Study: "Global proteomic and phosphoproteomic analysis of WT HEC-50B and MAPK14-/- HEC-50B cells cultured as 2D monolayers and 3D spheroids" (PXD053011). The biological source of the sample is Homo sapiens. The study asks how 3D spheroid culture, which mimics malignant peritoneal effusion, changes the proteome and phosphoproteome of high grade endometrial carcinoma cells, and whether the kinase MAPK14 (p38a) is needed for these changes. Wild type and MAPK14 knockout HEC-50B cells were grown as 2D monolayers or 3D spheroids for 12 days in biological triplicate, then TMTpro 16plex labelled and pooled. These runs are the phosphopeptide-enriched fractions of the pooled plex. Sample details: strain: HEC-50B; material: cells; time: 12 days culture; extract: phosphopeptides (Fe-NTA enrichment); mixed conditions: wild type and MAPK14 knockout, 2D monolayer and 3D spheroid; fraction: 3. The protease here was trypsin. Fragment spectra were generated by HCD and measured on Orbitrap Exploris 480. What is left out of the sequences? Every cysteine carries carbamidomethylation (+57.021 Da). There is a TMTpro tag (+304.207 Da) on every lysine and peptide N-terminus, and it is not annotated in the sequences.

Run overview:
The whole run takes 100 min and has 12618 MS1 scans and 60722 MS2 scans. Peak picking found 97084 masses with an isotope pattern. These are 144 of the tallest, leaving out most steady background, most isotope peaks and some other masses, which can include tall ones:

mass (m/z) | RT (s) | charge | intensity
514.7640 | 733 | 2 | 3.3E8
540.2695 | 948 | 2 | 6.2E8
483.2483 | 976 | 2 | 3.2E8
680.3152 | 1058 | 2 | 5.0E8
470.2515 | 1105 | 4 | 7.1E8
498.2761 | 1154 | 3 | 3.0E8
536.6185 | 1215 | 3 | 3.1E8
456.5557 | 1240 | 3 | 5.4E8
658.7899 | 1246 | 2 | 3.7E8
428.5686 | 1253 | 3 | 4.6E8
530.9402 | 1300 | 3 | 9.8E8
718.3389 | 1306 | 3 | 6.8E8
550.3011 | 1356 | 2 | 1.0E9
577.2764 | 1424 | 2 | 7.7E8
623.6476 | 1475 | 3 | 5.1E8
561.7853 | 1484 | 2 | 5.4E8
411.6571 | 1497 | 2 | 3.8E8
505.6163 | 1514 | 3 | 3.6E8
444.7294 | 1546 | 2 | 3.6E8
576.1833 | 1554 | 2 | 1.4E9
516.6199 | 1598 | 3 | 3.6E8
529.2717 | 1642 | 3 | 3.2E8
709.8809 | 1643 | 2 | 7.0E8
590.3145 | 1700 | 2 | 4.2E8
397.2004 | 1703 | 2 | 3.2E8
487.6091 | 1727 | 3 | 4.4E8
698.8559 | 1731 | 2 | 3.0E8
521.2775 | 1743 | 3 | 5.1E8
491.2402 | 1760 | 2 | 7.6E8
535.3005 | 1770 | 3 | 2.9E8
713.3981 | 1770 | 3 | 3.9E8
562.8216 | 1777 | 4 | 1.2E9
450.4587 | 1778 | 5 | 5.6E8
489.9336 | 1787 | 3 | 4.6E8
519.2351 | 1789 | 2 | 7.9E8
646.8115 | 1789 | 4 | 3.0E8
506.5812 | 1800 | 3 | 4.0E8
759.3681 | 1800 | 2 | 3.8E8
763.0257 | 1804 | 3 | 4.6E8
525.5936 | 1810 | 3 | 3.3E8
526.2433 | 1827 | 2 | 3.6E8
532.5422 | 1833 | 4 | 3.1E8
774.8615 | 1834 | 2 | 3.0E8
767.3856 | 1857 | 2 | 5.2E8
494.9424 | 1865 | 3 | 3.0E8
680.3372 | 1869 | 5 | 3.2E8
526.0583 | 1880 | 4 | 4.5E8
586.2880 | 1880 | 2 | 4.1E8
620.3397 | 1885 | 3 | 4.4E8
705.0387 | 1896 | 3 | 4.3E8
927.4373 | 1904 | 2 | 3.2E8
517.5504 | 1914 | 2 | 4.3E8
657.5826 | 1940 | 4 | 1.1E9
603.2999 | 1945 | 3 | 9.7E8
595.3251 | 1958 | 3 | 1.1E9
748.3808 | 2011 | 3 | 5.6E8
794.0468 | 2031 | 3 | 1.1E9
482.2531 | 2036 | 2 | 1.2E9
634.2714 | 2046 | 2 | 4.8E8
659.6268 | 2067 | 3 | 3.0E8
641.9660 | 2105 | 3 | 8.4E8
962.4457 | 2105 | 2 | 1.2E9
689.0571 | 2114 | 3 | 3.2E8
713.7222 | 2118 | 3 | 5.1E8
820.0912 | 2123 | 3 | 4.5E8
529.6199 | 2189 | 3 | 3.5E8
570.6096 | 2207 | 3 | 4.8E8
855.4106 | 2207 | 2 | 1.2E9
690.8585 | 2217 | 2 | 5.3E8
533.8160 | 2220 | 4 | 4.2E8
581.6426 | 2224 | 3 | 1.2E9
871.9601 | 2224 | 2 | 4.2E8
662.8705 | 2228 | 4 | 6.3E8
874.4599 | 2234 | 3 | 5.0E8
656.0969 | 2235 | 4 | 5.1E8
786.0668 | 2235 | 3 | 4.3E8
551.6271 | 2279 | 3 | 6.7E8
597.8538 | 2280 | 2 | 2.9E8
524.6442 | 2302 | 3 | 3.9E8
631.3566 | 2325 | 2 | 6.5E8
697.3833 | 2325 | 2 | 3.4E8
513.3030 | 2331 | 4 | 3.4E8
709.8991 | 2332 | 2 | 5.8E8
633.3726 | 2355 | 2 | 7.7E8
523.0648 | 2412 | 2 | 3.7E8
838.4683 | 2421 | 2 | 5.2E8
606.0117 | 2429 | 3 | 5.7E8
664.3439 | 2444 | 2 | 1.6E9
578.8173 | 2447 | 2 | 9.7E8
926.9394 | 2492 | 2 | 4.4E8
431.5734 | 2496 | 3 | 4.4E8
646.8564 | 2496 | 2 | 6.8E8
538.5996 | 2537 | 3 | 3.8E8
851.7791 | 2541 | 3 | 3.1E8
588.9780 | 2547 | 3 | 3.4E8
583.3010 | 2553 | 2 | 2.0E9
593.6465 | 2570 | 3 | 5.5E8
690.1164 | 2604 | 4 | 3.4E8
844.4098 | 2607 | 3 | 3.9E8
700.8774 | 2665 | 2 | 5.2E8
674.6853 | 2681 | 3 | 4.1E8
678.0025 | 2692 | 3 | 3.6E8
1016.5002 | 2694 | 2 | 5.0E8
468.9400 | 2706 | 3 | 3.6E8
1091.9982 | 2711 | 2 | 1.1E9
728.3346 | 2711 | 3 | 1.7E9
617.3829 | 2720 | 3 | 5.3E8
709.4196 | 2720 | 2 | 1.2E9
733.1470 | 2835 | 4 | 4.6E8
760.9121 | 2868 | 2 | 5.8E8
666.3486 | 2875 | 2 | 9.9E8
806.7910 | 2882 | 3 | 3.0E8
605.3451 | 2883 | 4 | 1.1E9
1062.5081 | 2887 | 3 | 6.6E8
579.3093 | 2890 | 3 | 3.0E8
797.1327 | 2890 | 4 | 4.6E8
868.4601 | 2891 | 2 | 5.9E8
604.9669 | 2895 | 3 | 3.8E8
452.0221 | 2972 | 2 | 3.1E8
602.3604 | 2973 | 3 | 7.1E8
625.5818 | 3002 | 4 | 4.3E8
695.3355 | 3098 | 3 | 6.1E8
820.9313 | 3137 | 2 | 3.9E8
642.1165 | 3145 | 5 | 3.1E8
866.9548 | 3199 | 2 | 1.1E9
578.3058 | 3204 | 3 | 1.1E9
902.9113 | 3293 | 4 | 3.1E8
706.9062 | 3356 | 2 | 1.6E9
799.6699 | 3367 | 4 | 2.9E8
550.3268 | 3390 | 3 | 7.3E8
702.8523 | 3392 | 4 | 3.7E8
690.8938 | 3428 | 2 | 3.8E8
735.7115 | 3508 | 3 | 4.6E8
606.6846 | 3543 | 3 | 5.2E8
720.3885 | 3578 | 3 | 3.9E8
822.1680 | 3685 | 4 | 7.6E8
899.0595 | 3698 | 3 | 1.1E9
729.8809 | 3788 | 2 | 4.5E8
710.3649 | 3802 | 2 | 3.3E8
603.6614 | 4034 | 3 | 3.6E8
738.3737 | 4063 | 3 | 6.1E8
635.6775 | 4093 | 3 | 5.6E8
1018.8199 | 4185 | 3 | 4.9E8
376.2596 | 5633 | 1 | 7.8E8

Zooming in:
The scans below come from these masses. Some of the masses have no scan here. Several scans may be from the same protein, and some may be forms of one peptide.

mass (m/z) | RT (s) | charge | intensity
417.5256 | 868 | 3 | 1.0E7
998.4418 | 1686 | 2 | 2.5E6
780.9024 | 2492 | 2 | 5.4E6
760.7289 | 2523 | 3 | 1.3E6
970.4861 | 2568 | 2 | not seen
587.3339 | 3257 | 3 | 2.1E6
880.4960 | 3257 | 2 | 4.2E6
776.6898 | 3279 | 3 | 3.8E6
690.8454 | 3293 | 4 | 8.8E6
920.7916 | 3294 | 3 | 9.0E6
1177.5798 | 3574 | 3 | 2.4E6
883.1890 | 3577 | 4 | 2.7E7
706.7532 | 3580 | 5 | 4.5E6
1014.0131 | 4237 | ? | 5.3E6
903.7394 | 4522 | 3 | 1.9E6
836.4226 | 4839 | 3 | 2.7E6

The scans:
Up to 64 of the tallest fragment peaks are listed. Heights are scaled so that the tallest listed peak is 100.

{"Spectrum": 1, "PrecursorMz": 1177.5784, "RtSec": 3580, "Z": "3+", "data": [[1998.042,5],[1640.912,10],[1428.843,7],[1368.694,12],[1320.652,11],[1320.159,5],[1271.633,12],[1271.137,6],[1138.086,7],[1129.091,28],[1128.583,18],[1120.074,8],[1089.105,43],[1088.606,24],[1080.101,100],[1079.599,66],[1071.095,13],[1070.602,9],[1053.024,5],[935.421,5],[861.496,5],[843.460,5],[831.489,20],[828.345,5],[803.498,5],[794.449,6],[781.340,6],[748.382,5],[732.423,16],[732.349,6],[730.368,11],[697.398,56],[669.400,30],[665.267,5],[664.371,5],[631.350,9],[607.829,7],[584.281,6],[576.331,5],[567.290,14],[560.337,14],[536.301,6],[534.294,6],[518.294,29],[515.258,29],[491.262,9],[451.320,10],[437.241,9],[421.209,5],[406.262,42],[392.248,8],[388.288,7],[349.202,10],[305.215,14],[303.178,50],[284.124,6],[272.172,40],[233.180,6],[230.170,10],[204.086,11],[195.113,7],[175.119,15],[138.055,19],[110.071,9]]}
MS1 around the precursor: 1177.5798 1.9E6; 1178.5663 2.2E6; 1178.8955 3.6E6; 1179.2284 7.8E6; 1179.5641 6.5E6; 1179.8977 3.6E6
Putative peptide: TPGHPPPPEIPSELGACDFEKPES[Phospho]PR at M+1 (probable, 90%)
Protein: Golgi-specific brefeldin A-resistance guanine nucleotide exchange factor 1 (GBF1, Q92538)
Labelled peaks:
175.119  y1
272.172  y2
665.267  y5
406.262  b1
560.337  b3
697.398  b4
349.202  b4(2+)
794.449  b5
607.829  b9(2+)
664.371  b10(2+)
567.290  y5-H3PO4
1053.024  y16-H3PO4(2+)
1271.137  y20-H3PO4(2+)
669.400  a4
421.209  internal PPPE
437.241  internal PPEI
534.294  internal PPPEI
631.350  internal PPPPEI
110.071  imm H
305.215  whole tag
1271.633  y20-H3PO4(2+)+i

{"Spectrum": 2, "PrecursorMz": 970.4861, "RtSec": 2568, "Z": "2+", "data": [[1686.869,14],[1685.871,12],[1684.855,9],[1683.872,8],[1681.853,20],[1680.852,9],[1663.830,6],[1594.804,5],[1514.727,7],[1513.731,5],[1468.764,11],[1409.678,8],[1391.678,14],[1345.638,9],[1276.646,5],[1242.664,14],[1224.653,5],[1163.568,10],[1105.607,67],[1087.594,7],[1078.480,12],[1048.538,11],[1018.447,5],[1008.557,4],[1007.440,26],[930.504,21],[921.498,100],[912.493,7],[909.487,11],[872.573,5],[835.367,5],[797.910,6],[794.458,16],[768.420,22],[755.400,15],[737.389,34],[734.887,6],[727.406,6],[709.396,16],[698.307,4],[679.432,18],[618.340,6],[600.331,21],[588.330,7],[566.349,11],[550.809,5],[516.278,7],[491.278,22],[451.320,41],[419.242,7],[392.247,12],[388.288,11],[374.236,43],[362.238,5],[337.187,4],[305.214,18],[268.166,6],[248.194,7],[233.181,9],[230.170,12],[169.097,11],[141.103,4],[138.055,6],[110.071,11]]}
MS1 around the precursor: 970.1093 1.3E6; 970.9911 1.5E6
Putative peptide: S[Phospho]PEHPVDDIDK (secure, 99%)
Protein: Bridge-like lipid transfer protein family member 2 (BLTP2, Q14667)
Labelled peaks:
451.320  y1
566.349  y2
679.432  y3
794.458  y4
909.487  y5
1008.557  y6
1105.607  y7
1242.664  y8
1468.764  y10
734.887  y10(2+)
698.307  b3
835.367  b4
1087.594  y7-H2O
1224.653  y8-H2O
600.331  b3-H3PO4
737.389  b4-H3PO4
1048.538  b7-H3PO4
1163.568  b8-H3PO4
1276.646  b9-H3PO4
1391.678  b10-H3PO4
921.498  precursor-H3PO4(2+)
110.071  imm H
305.214  whole tag

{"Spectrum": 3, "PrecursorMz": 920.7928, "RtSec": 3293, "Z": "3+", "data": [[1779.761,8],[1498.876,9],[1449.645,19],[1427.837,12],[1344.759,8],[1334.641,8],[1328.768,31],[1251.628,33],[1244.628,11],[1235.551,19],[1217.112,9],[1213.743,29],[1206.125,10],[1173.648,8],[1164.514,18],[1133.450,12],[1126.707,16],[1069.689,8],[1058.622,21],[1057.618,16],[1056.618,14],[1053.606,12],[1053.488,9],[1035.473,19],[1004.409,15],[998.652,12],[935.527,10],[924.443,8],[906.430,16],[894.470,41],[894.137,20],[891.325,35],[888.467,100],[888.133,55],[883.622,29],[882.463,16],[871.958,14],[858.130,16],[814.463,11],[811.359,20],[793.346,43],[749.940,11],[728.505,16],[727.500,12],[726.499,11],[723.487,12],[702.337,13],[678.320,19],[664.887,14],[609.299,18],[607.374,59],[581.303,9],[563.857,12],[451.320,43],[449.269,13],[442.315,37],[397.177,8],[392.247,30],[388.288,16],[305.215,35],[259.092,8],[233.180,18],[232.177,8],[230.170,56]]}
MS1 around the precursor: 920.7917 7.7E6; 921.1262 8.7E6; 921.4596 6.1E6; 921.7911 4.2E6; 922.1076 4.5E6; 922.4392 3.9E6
Putative peptide: SGCS[Phospho]DLEEAVDSGADKK (secure, 99%)
Protein: Golgi-specific brefeldin A-resistance guanine nucleotide exchange factor 1 (GBF1, Q92538)
Labelled peaks:
451.320  y1
883.622  y2
442.315  y2(2+)
998.652  y3
1069.689  y4
1126.707  y5
563.857  y5(2+)
1213.743  y6
607.374  y6(2+)
1328.768  y7
664.887  y7(2+)
1427.837  y8
1498.876  y9
749.940  y9(2+)
814.463  y10(2+)
935.527  y12(2+)
392.247  b1
449.269  b2
609.299  b3
891.325  b5
1004.409  b6
1133.450  b7
678.320  b4-H3PO4
793.346  b5-H3PO4
906.430  b6-H3PO4
1035.473  b7-H3PO4
1164.514  b8-H3PO4
1235.551  b9-H3PO4
1449.645  b11-H3PO4
1779.761  b15-H3PO4
581.303  a3
888.133  precursor-H3PO4(3+)
259.092  internal EE
305.215  whole tag
888.467  precursor-H3PO4(3+)+i

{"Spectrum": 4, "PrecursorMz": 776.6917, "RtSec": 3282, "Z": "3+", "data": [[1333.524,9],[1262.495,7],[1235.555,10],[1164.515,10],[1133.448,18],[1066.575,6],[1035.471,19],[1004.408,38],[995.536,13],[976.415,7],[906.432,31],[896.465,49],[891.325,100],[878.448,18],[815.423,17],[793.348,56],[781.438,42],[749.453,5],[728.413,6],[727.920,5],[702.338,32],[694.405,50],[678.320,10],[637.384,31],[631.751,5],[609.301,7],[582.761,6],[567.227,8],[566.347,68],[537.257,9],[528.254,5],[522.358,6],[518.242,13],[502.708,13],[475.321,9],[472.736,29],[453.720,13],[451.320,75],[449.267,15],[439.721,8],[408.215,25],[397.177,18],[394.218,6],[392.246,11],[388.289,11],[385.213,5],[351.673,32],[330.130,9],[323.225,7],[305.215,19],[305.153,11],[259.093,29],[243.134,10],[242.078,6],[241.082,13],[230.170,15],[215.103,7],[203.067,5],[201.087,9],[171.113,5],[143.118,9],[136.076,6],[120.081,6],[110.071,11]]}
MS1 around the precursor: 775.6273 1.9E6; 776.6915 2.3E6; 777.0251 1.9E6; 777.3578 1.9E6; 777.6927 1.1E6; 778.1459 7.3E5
Against scan 3, this peptide measures about 432.30 Da lighter. Recurring here: scan 3's b1, b2, b3, b5, b6, b7 and y1. Shifted by that mass: that scan's y3 to 566.347 (y2 here), y4 to 637.384 (y3 here), y5 to 694.405 (y4 here), y6 to 781.438 (y5 here), y7 to 896.465 (y6 here).
Putative peptide: SGCS[Phospho]DLEEAVDSGADK (secure, 99%)
Protein: Golgi-specific brefeldin A-resistance guanine nucleotide exchange factor 1 (GBF1, Q92538)
Labelled peaks:
451.320  y1
566.347  y2
637.384  y3
694.405  y4
781.438  y5
896.465  y6
995.536  y7
1066.575  y8
392.246  b1
449.267  b2
609.301  b3
891.325  b5
1004.408  b6
1133.448  b7
1262.495  b8
1333.524  b9
878.448  y6-H2O
678.320  b4-H3PO4
793.348  b5-H3PO4
906.432  b6-H3PO4
1035.471  b7-H3PO4
1164.515  b8-H3PO4
1235.555  b9-H3PO4
976.415  a6
143.118  internal AV-CO
171.113  internal AV
201.087  internal EA
203.067  internal DS
215.103  internal VD
241.082  internal EE-H2O
243.134  internal LE
259.093  internal EE
330.130  internal EEA
305.215  whole tag

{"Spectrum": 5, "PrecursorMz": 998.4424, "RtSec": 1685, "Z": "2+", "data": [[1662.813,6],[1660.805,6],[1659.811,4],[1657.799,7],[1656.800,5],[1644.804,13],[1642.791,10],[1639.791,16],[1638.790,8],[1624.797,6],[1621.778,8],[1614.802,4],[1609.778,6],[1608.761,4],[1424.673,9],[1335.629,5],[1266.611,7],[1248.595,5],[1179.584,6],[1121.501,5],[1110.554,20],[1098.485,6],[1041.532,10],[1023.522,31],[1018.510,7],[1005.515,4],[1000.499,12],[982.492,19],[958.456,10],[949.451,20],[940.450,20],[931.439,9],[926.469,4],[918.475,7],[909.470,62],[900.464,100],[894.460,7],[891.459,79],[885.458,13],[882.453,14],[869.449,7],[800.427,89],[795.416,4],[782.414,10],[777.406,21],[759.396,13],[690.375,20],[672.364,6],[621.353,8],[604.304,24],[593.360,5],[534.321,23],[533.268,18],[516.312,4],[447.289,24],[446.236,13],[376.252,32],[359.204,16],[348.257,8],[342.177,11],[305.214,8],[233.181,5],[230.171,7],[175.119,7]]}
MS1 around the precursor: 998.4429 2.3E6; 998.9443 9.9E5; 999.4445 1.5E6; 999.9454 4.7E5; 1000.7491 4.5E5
Putative peptide: AASSS[Phospho]SPGS[Phospho]PVASSPSR (probable, 85%); AASSSS[Phospho]PGS[Phospho]PVASSPSR (outside chance, 10%)
Positional isomers that this scan does not fully resolve.
Protein: Golgi-specific brefeldin A-resistance guanine nucleotide exchange factor 1 (GBF1, Q92538)
Labelled peaks (best match):
175.119  y1
359.204  y3
446.236  y4
533.268  y5
604.304  y6
800.427  y8
1121.501  y11
376.252  b1
447.289  b2
534.321  b3
621.353  b4
342.177  y3-NH3
782.414  y8-H2O
869.449  y9-H3PO4
926.469  y10-H3PO4
1023.522  y11-H3PO4
1110.554  y12-H3PO4
516.312  b3-H2O
690.375  b5-H3PO4
777.406  b6-H3PO4
1098.485  b9-H3PO4
348.257  a1
593.360  a4
949.451  precursor-H3PO4(2+)
305.214  whole tag

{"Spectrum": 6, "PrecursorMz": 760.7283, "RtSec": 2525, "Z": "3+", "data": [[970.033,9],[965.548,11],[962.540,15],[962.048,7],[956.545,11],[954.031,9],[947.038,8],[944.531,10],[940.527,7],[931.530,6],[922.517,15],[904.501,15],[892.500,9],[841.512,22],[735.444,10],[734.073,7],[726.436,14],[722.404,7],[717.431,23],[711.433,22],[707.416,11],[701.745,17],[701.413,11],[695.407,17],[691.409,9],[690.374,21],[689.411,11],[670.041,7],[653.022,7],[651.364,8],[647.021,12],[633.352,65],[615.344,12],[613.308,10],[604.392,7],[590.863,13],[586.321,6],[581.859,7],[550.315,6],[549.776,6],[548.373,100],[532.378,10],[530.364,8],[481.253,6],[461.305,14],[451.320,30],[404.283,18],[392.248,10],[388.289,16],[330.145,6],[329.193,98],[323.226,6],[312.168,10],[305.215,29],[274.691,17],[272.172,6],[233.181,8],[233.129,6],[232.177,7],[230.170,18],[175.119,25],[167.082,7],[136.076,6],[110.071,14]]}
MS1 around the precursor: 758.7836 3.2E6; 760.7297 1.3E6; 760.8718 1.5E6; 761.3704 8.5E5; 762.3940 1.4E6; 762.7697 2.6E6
Putative peptide: SGTT[Phospho]PKPVINST[Phospho]PGR (outside chance, 35%); SGTT[Phospho]PKPVINS[Phospho]TPGR (outside chance, 15%)
Positional isomers that this scan does not fully resolve.
Protein: Cell division cycle 5-like protein (CDC5L, Q99459), if the peptide is right
Labelled peaks (best match):
175.119  y1
329.193  y3
392.248  b1
550.315  b3
312.168  y3-NH3
613.308  y6-H3PO4
922.517  y9-H3PO4
726.436  y11-H3PO4(2+)
633.352  b4-H3PO4
581.859  b6-H3PO4(2+)
305.215  whole tag

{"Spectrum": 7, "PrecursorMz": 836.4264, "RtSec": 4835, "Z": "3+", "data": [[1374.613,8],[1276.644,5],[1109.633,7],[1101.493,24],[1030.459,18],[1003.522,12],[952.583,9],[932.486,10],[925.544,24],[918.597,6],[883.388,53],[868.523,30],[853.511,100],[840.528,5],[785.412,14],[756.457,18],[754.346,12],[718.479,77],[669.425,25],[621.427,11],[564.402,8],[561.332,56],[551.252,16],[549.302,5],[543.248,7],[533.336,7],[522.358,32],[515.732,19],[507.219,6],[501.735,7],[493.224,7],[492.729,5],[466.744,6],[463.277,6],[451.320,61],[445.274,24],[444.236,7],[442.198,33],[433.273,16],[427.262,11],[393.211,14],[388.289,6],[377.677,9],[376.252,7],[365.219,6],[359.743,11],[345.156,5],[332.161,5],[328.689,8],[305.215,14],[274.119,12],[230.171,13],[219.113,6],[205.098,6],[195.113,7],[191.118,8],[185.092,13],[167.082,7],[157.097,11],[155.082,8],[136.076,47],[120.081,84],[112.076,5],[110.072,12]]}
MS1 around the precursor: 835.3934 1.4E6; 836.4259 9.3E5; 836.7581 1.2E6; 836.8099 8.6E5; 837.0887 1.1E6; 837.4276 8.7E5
Putative peptide: AS[Phospho]PNEFAFGSYVPSFAK (secure, 99%)
Protein: Lebercilin (LCA5, Q86VQ0)
Labelled peaks:
451.320  y1
522.358  y2
669.425  y3
756.457  y4
853.511  y5
427.262  y5(2+)
952.583  y6
376.252  b1
543.248  b2
754.346  b4
883.388  b5
1030.459  b6
1101.493  b7
445.274  b2-H3PO4
785.412  b5-H3PO4
932.486  b6-H3PO4
1003.522  b7-H3PO4
1374.613  b10-H2O
157.097  internal PS-CO
167.082  internal PS-H2O
185.092  internal PS
191.118  internal FA-CO
205.098  internal FG
219.113  internal FA
332.161  internal PSF
120.081  imm F
136.076  imm Y
305.215  whole tag

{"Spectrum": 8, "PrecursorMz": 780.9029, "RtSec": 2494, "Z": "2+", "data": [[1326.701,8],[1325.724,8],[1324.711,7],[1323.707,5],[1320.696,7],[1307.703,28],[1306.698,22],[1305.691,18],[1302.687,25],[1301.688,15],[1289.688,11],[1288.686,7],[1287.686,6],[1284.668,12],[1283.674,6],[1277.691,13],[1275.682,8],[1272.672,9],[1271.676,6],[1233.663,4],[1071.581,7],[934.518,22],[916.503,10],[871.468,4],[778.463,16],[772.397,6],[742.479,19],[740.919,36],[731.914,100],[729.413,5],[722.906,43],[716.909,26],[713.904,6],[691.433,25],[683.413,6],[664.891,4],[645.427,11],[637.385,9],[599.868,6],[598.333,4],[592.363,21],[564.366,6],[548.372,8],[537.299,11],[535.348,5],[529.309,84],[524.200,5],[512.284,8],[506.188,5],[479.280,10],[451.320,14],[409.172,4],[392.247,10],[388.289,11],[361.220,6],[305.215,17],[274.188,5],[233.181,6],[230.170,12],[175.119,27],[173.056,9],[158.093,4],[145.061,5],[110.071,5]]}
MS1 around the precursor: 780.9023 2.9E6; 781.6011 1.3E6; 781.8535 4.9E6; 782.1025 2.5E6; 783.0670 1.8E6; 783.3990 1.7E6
Putative peptide: SSLVSSS[Phospho]PASVR (probable, 95%); SSLVSS[Phospho]SPASVR (outside chance, 5%)
Positional isomers that this scan does not fully resolve.
Protein: Lebercilin (LCA5, Q86VQ0)
Labelled peaks (best match):
175.119  y1
274.188  y2
361.220  y3
529.309  y5
392.247  b1
479.280  b2
592.363  b3
691.433  b4
778.463  b5
158.093  y1-NH3
512.284  y5-NH3
598.333  y6-H3PO4
871.468  y9-H3PO4
1071.581  y11-H3PO4
934.518  b7-H3PO4
564.366  a3
731.914  precursor-H3PO4(2+)
305.215  whole tag

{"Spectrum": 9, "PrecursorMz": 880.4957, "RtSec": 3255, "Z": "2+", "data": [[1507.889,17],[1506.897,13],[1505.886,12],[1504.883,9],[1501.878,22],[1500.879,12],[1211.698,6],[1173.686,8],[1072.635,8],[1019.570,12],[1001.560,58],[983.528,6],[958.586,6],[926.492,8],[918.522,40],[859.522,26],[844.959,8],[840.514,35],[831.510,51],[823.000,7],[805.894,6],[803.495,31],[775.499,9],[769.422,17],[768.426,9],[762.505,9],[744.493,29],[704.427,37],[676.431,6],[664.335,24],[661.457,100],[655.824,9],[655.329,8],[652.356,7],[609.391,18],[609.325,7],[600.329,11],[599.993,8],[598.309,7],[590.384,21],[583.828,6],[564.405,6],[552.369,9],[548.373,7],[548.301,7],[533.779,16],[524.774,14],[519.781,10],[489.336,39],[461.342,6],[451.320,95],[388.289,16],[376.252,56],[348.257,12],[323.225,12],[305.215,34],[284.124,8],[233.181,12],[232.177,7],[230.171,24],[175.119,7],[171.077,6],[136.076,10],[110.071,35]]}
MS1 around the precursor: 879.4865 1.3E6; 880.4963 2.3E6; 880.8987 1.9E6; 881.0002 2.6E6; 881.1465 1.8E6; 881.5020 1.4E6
Putative peptide: ALTNVDT[Phospho]PLK (secure, 99%)
Protein: Cell division cycle 5-like protein (CDC5L, Q99459)
Labelled peaks:
451.320  y1
564.405  y2
661.457  y3
376.252  b1
489.336  b2
590.384  b3
704.427  b4
803.495  b5
918.522  b6
744.493  y4-H3PO4
859.522  y5-H3PO4
958.586  y6-H3PO4
519.781  y6-H2O(2+)
1072.635  y7-H3PO4
1173.686  y8-H3PO4
1001.560  b7-H3PO4
1211.698  b9-H3PO4
348.257  a1
461.342  a2
676.431  a4
775.499  a5
831.510  precursor-H3PO4(2+)
305.215  whole tag

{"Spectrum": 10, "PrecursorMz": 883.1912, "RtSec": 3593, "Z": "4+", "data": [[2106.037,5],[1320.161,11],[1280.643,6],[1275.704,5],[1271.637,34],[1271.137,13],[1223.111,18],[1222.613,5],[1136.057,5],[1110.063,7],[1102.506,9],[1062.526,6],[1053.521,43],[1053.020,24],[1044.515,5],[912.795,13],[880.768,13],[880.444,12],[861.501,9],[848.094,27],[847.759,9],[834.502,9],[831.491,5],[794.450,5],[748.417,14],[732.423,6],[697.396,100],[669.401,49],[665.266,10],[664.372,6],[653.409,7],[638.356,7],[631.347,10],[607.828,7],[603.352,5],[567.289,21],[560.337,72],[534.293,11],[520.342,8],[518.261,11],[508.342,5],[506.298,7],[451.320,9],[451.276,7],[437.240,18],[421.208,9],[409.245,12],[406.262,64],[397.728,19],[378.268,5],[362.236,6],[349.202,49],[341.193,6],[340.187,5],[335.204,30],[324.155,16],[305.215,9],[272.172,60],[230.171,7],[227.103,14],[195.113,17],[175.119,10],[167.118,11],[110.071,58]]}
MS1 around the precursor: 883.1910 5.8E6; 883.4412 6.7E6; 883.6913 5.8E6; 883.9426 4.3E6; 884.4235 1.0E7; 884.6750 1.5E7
Putative peptide: TPGHPPPPEIPSELGACDFEKPES[Phospho]PR (secure, 99%)
Protein: Golgi-specific brefeldin A-resistance guanine nucleotide exchange factor 1 (GBF1, Q92538)
Labelled peaks:
175.119  y1
272.172  y2
665.266  y5
406.262  b1
560.337  b3
697.396  b4
349.202  b4(2+)
794.450  b5
397.728  b5(2+)
607.828  b9(2+)
664.372  b10(2+)
341.193  y3-H3PO4
567.289  y5-H3PO4
1275.704  y8-H3PO4
638.356  y8-H3PO4(2+)
1053.020  y16-H3PO4(2+)
1222.613  y19-H3PO4(2+)
1271.137  y20-H3PO4(2+)
378.268  a1
669.401  a4
167.118  internal PP-CO
195.113  internal PP
227.103  internal PE
324.155  internal PPE
340.187  internal PEI
421.208  internal PPPE
437.240  internal PPEI
518.261  internal PPPPE
534.293  internal PPPEI
631.347  internal PPPPEI
110.071  imm H
305.215  whole tag
1053.521  y16-H3PO4(2+)+i
1271.637  y20-H3PO4(2+)+i

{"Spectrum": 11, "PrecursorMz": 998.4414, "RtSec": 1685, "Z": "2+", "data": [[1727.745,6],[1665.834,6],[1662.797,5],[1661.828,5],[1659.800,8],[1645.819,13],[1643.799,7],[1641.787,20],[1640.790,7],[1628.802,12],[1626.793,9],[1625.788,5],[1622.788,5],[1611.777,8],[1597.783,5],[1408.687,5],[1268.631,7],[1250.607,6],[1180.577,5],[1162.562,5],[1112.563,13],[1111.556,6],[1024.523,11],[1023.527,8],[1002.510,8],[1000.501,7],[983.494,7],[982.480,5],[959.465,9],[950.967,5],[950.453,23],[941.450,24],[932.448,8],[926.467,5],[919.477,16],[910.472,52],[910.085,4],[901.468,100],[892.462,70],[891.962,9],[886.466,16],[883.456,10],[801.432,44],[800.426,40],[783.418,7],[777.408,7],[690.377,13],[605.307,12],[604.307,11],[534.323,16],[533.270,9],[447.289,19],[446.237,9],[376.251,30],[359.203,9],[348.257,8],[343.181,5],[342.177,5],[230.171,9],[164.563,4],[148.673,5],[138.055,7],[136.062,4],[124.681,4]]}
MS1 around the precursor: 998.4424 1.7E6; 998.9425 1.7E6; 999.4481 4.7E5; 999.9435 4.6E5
The same precursor as scan 5 and at about the same time. A modification may sit on another residue here, which would move the fragments between the two sites. Recurring here: that scan's b1, b2, b3, y3, y4, y5, y6 and y8.
Putative peptide: AASSSS[Phospho]PGS[Phospho]PVASSPSR (uncertain, 55%); AASSS[Phospho]SPGS[Phospho]PVASSPSR (outside chance, 25%); AASS[Phospho]SSPGS[Phospho]PVASSPSR (outside chance, 15%)
Positional isomers that this scan does not fully resolve.
Protein: Golgi-specific brefeldin A-resistance guanine nucleotide exchange factor 1 (GBF1, Q92538)
Labelled peaks (best match):
359.203  y3
446.237  y4
533.270  y5
604.307  y6
800.426  y8
376.251  b1
447.289  b2
534.323  b3
342.177  y3-NH3
926.467  y10-H3PO4
1023.527  y11-H3PO4
690.377  b5-H2O
777.408  b6-H3PO4
348.257  a1

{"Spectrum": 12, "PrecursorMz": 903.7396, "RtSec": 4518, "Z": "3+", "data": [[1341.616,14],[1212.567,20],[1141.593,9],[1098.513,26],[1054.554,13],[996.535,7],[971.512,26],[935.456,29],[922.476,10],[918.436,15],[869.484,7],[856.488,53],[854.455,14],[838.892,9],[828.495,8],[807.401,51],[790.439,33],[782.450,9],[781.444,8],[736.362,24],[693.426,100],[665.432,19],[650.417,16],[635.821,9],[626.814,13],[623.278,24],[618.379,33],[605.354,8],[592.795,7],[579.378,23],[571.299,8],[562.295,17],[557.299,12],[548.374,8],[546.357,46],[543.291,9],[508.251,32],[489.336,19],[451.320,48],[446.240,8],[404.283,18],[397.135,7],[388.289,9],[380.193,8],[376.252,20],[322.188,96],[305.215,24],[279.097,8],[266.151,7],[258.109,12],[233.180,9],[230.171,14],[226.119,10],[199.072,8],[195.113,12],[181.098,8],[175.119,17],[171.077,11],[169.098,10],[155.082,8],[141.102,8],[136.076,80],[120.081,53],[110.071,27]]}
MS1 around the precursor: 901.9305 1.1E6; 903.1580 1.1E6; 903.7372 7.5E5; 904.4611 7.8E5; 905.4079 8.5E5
Putative peptide: ALGFYDT[Phospho]SEENYQALDADFR (favoured, 65%); ALGFYDTS[Phospho]EENYQALDADFR (outside chance, 35%)
Positional isomers that this scan does not fully resolve.
Protein: Cell division cycle 5-like protein (CDC5L, Q99459)
Labelled peaks (best match):
175.119  y1
322.188  y2
508.251  y4
623.278  y5
736.362  y6
807.401  y7
935.456  y8
1098.513  y9
1212.567  y10
1341.616  y11
376.252  b1
489.336  b2
546.357  b3
693.426  b4
856.488  b5
971.512  b6
918.436  y8-NH3
1054.554  b7-H3PO4
1141.593  b8-H3PO4
665.432  a4
828.495  a5
279.097  internal YD
120.081  imm F
136.076  imm Y
305.215  whole tag

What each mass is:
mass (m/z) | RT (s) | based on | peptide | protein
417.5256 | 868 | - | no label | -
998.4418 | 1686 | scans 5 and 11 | AASSS[Phospho]SPGS[Phospho]PVASSPSR (site uncertain) | GBF1
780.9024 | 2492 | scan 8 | SSLVSSS[Phospho]PASVR (site uncertain) | LCA5
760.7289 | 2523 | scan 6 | SGTT[Phospho]PKPVINST[Phospho]PGR (only a guess) | CDC5L, if the peptide is right
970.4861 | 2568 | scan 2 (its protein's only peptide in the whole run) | S[Phospho]PEHPVDDIDK | BLTP2 (rests on one peptide)
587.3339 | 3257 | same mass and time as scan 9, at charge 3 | ALTNVDT[Phospho]PLK | CDC5L
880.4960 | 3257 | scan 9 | ALTNVDT[Phospho]PLK | CDC5L
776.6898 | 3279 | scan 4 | SGCS[Phospho]DLEEAVDSGADK | GBF1
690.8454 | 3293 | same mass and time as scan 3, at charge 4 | SGCS[Phospho]DLEEAVDSGADKK | GBF1
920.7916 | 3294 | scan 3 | SGCS[Phospho]DLEEAVDSGADKK | GBF1
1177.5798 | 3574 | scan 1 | TPGHPPPPEIPSELGACDFEKPES[Phospho]PR at M+1 | GBF1
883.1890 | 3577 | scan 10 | TPGHPPPPEIPSELGACDFEKPES[Phospho]PR | GBF1
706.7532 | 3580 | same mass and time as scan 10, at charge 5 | TPGHPPPPEIPSELGACDFEKPES[Phospho]PR | GBF1
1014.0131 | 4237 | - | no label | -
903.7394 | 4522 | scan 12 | ALGFYDT[Phospho]SEENYQALDADFR (site uncertain) | CDC5L
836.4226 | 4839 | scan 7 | AS[Phospho]PNEFAFGSYVPSFAK | LCA5

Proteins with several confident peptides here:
- Scans 1, 3, 4, 5, 10 and 11: 4 peptides of Golgi-specific brefeldin A-resistance guanine nucleotide exchange factor 1 (GBF1, Q92538). These scans cover residues 660-676 and 1751-1793 of its 1860 residues.
- Scans 7 and 8: 2 peptides of Lebercilin (LCA5, Q86VQ0). These scans cover residues 36-47 and 546-562 of its 697 residues.
- Scans 9 and 12: 2 peptides of Cell division cycle 5-like protein (CDC5L, Q99459). These scans cover residues 221-240 and 371-380 of its 802 residues. Scan 6 may belong here too.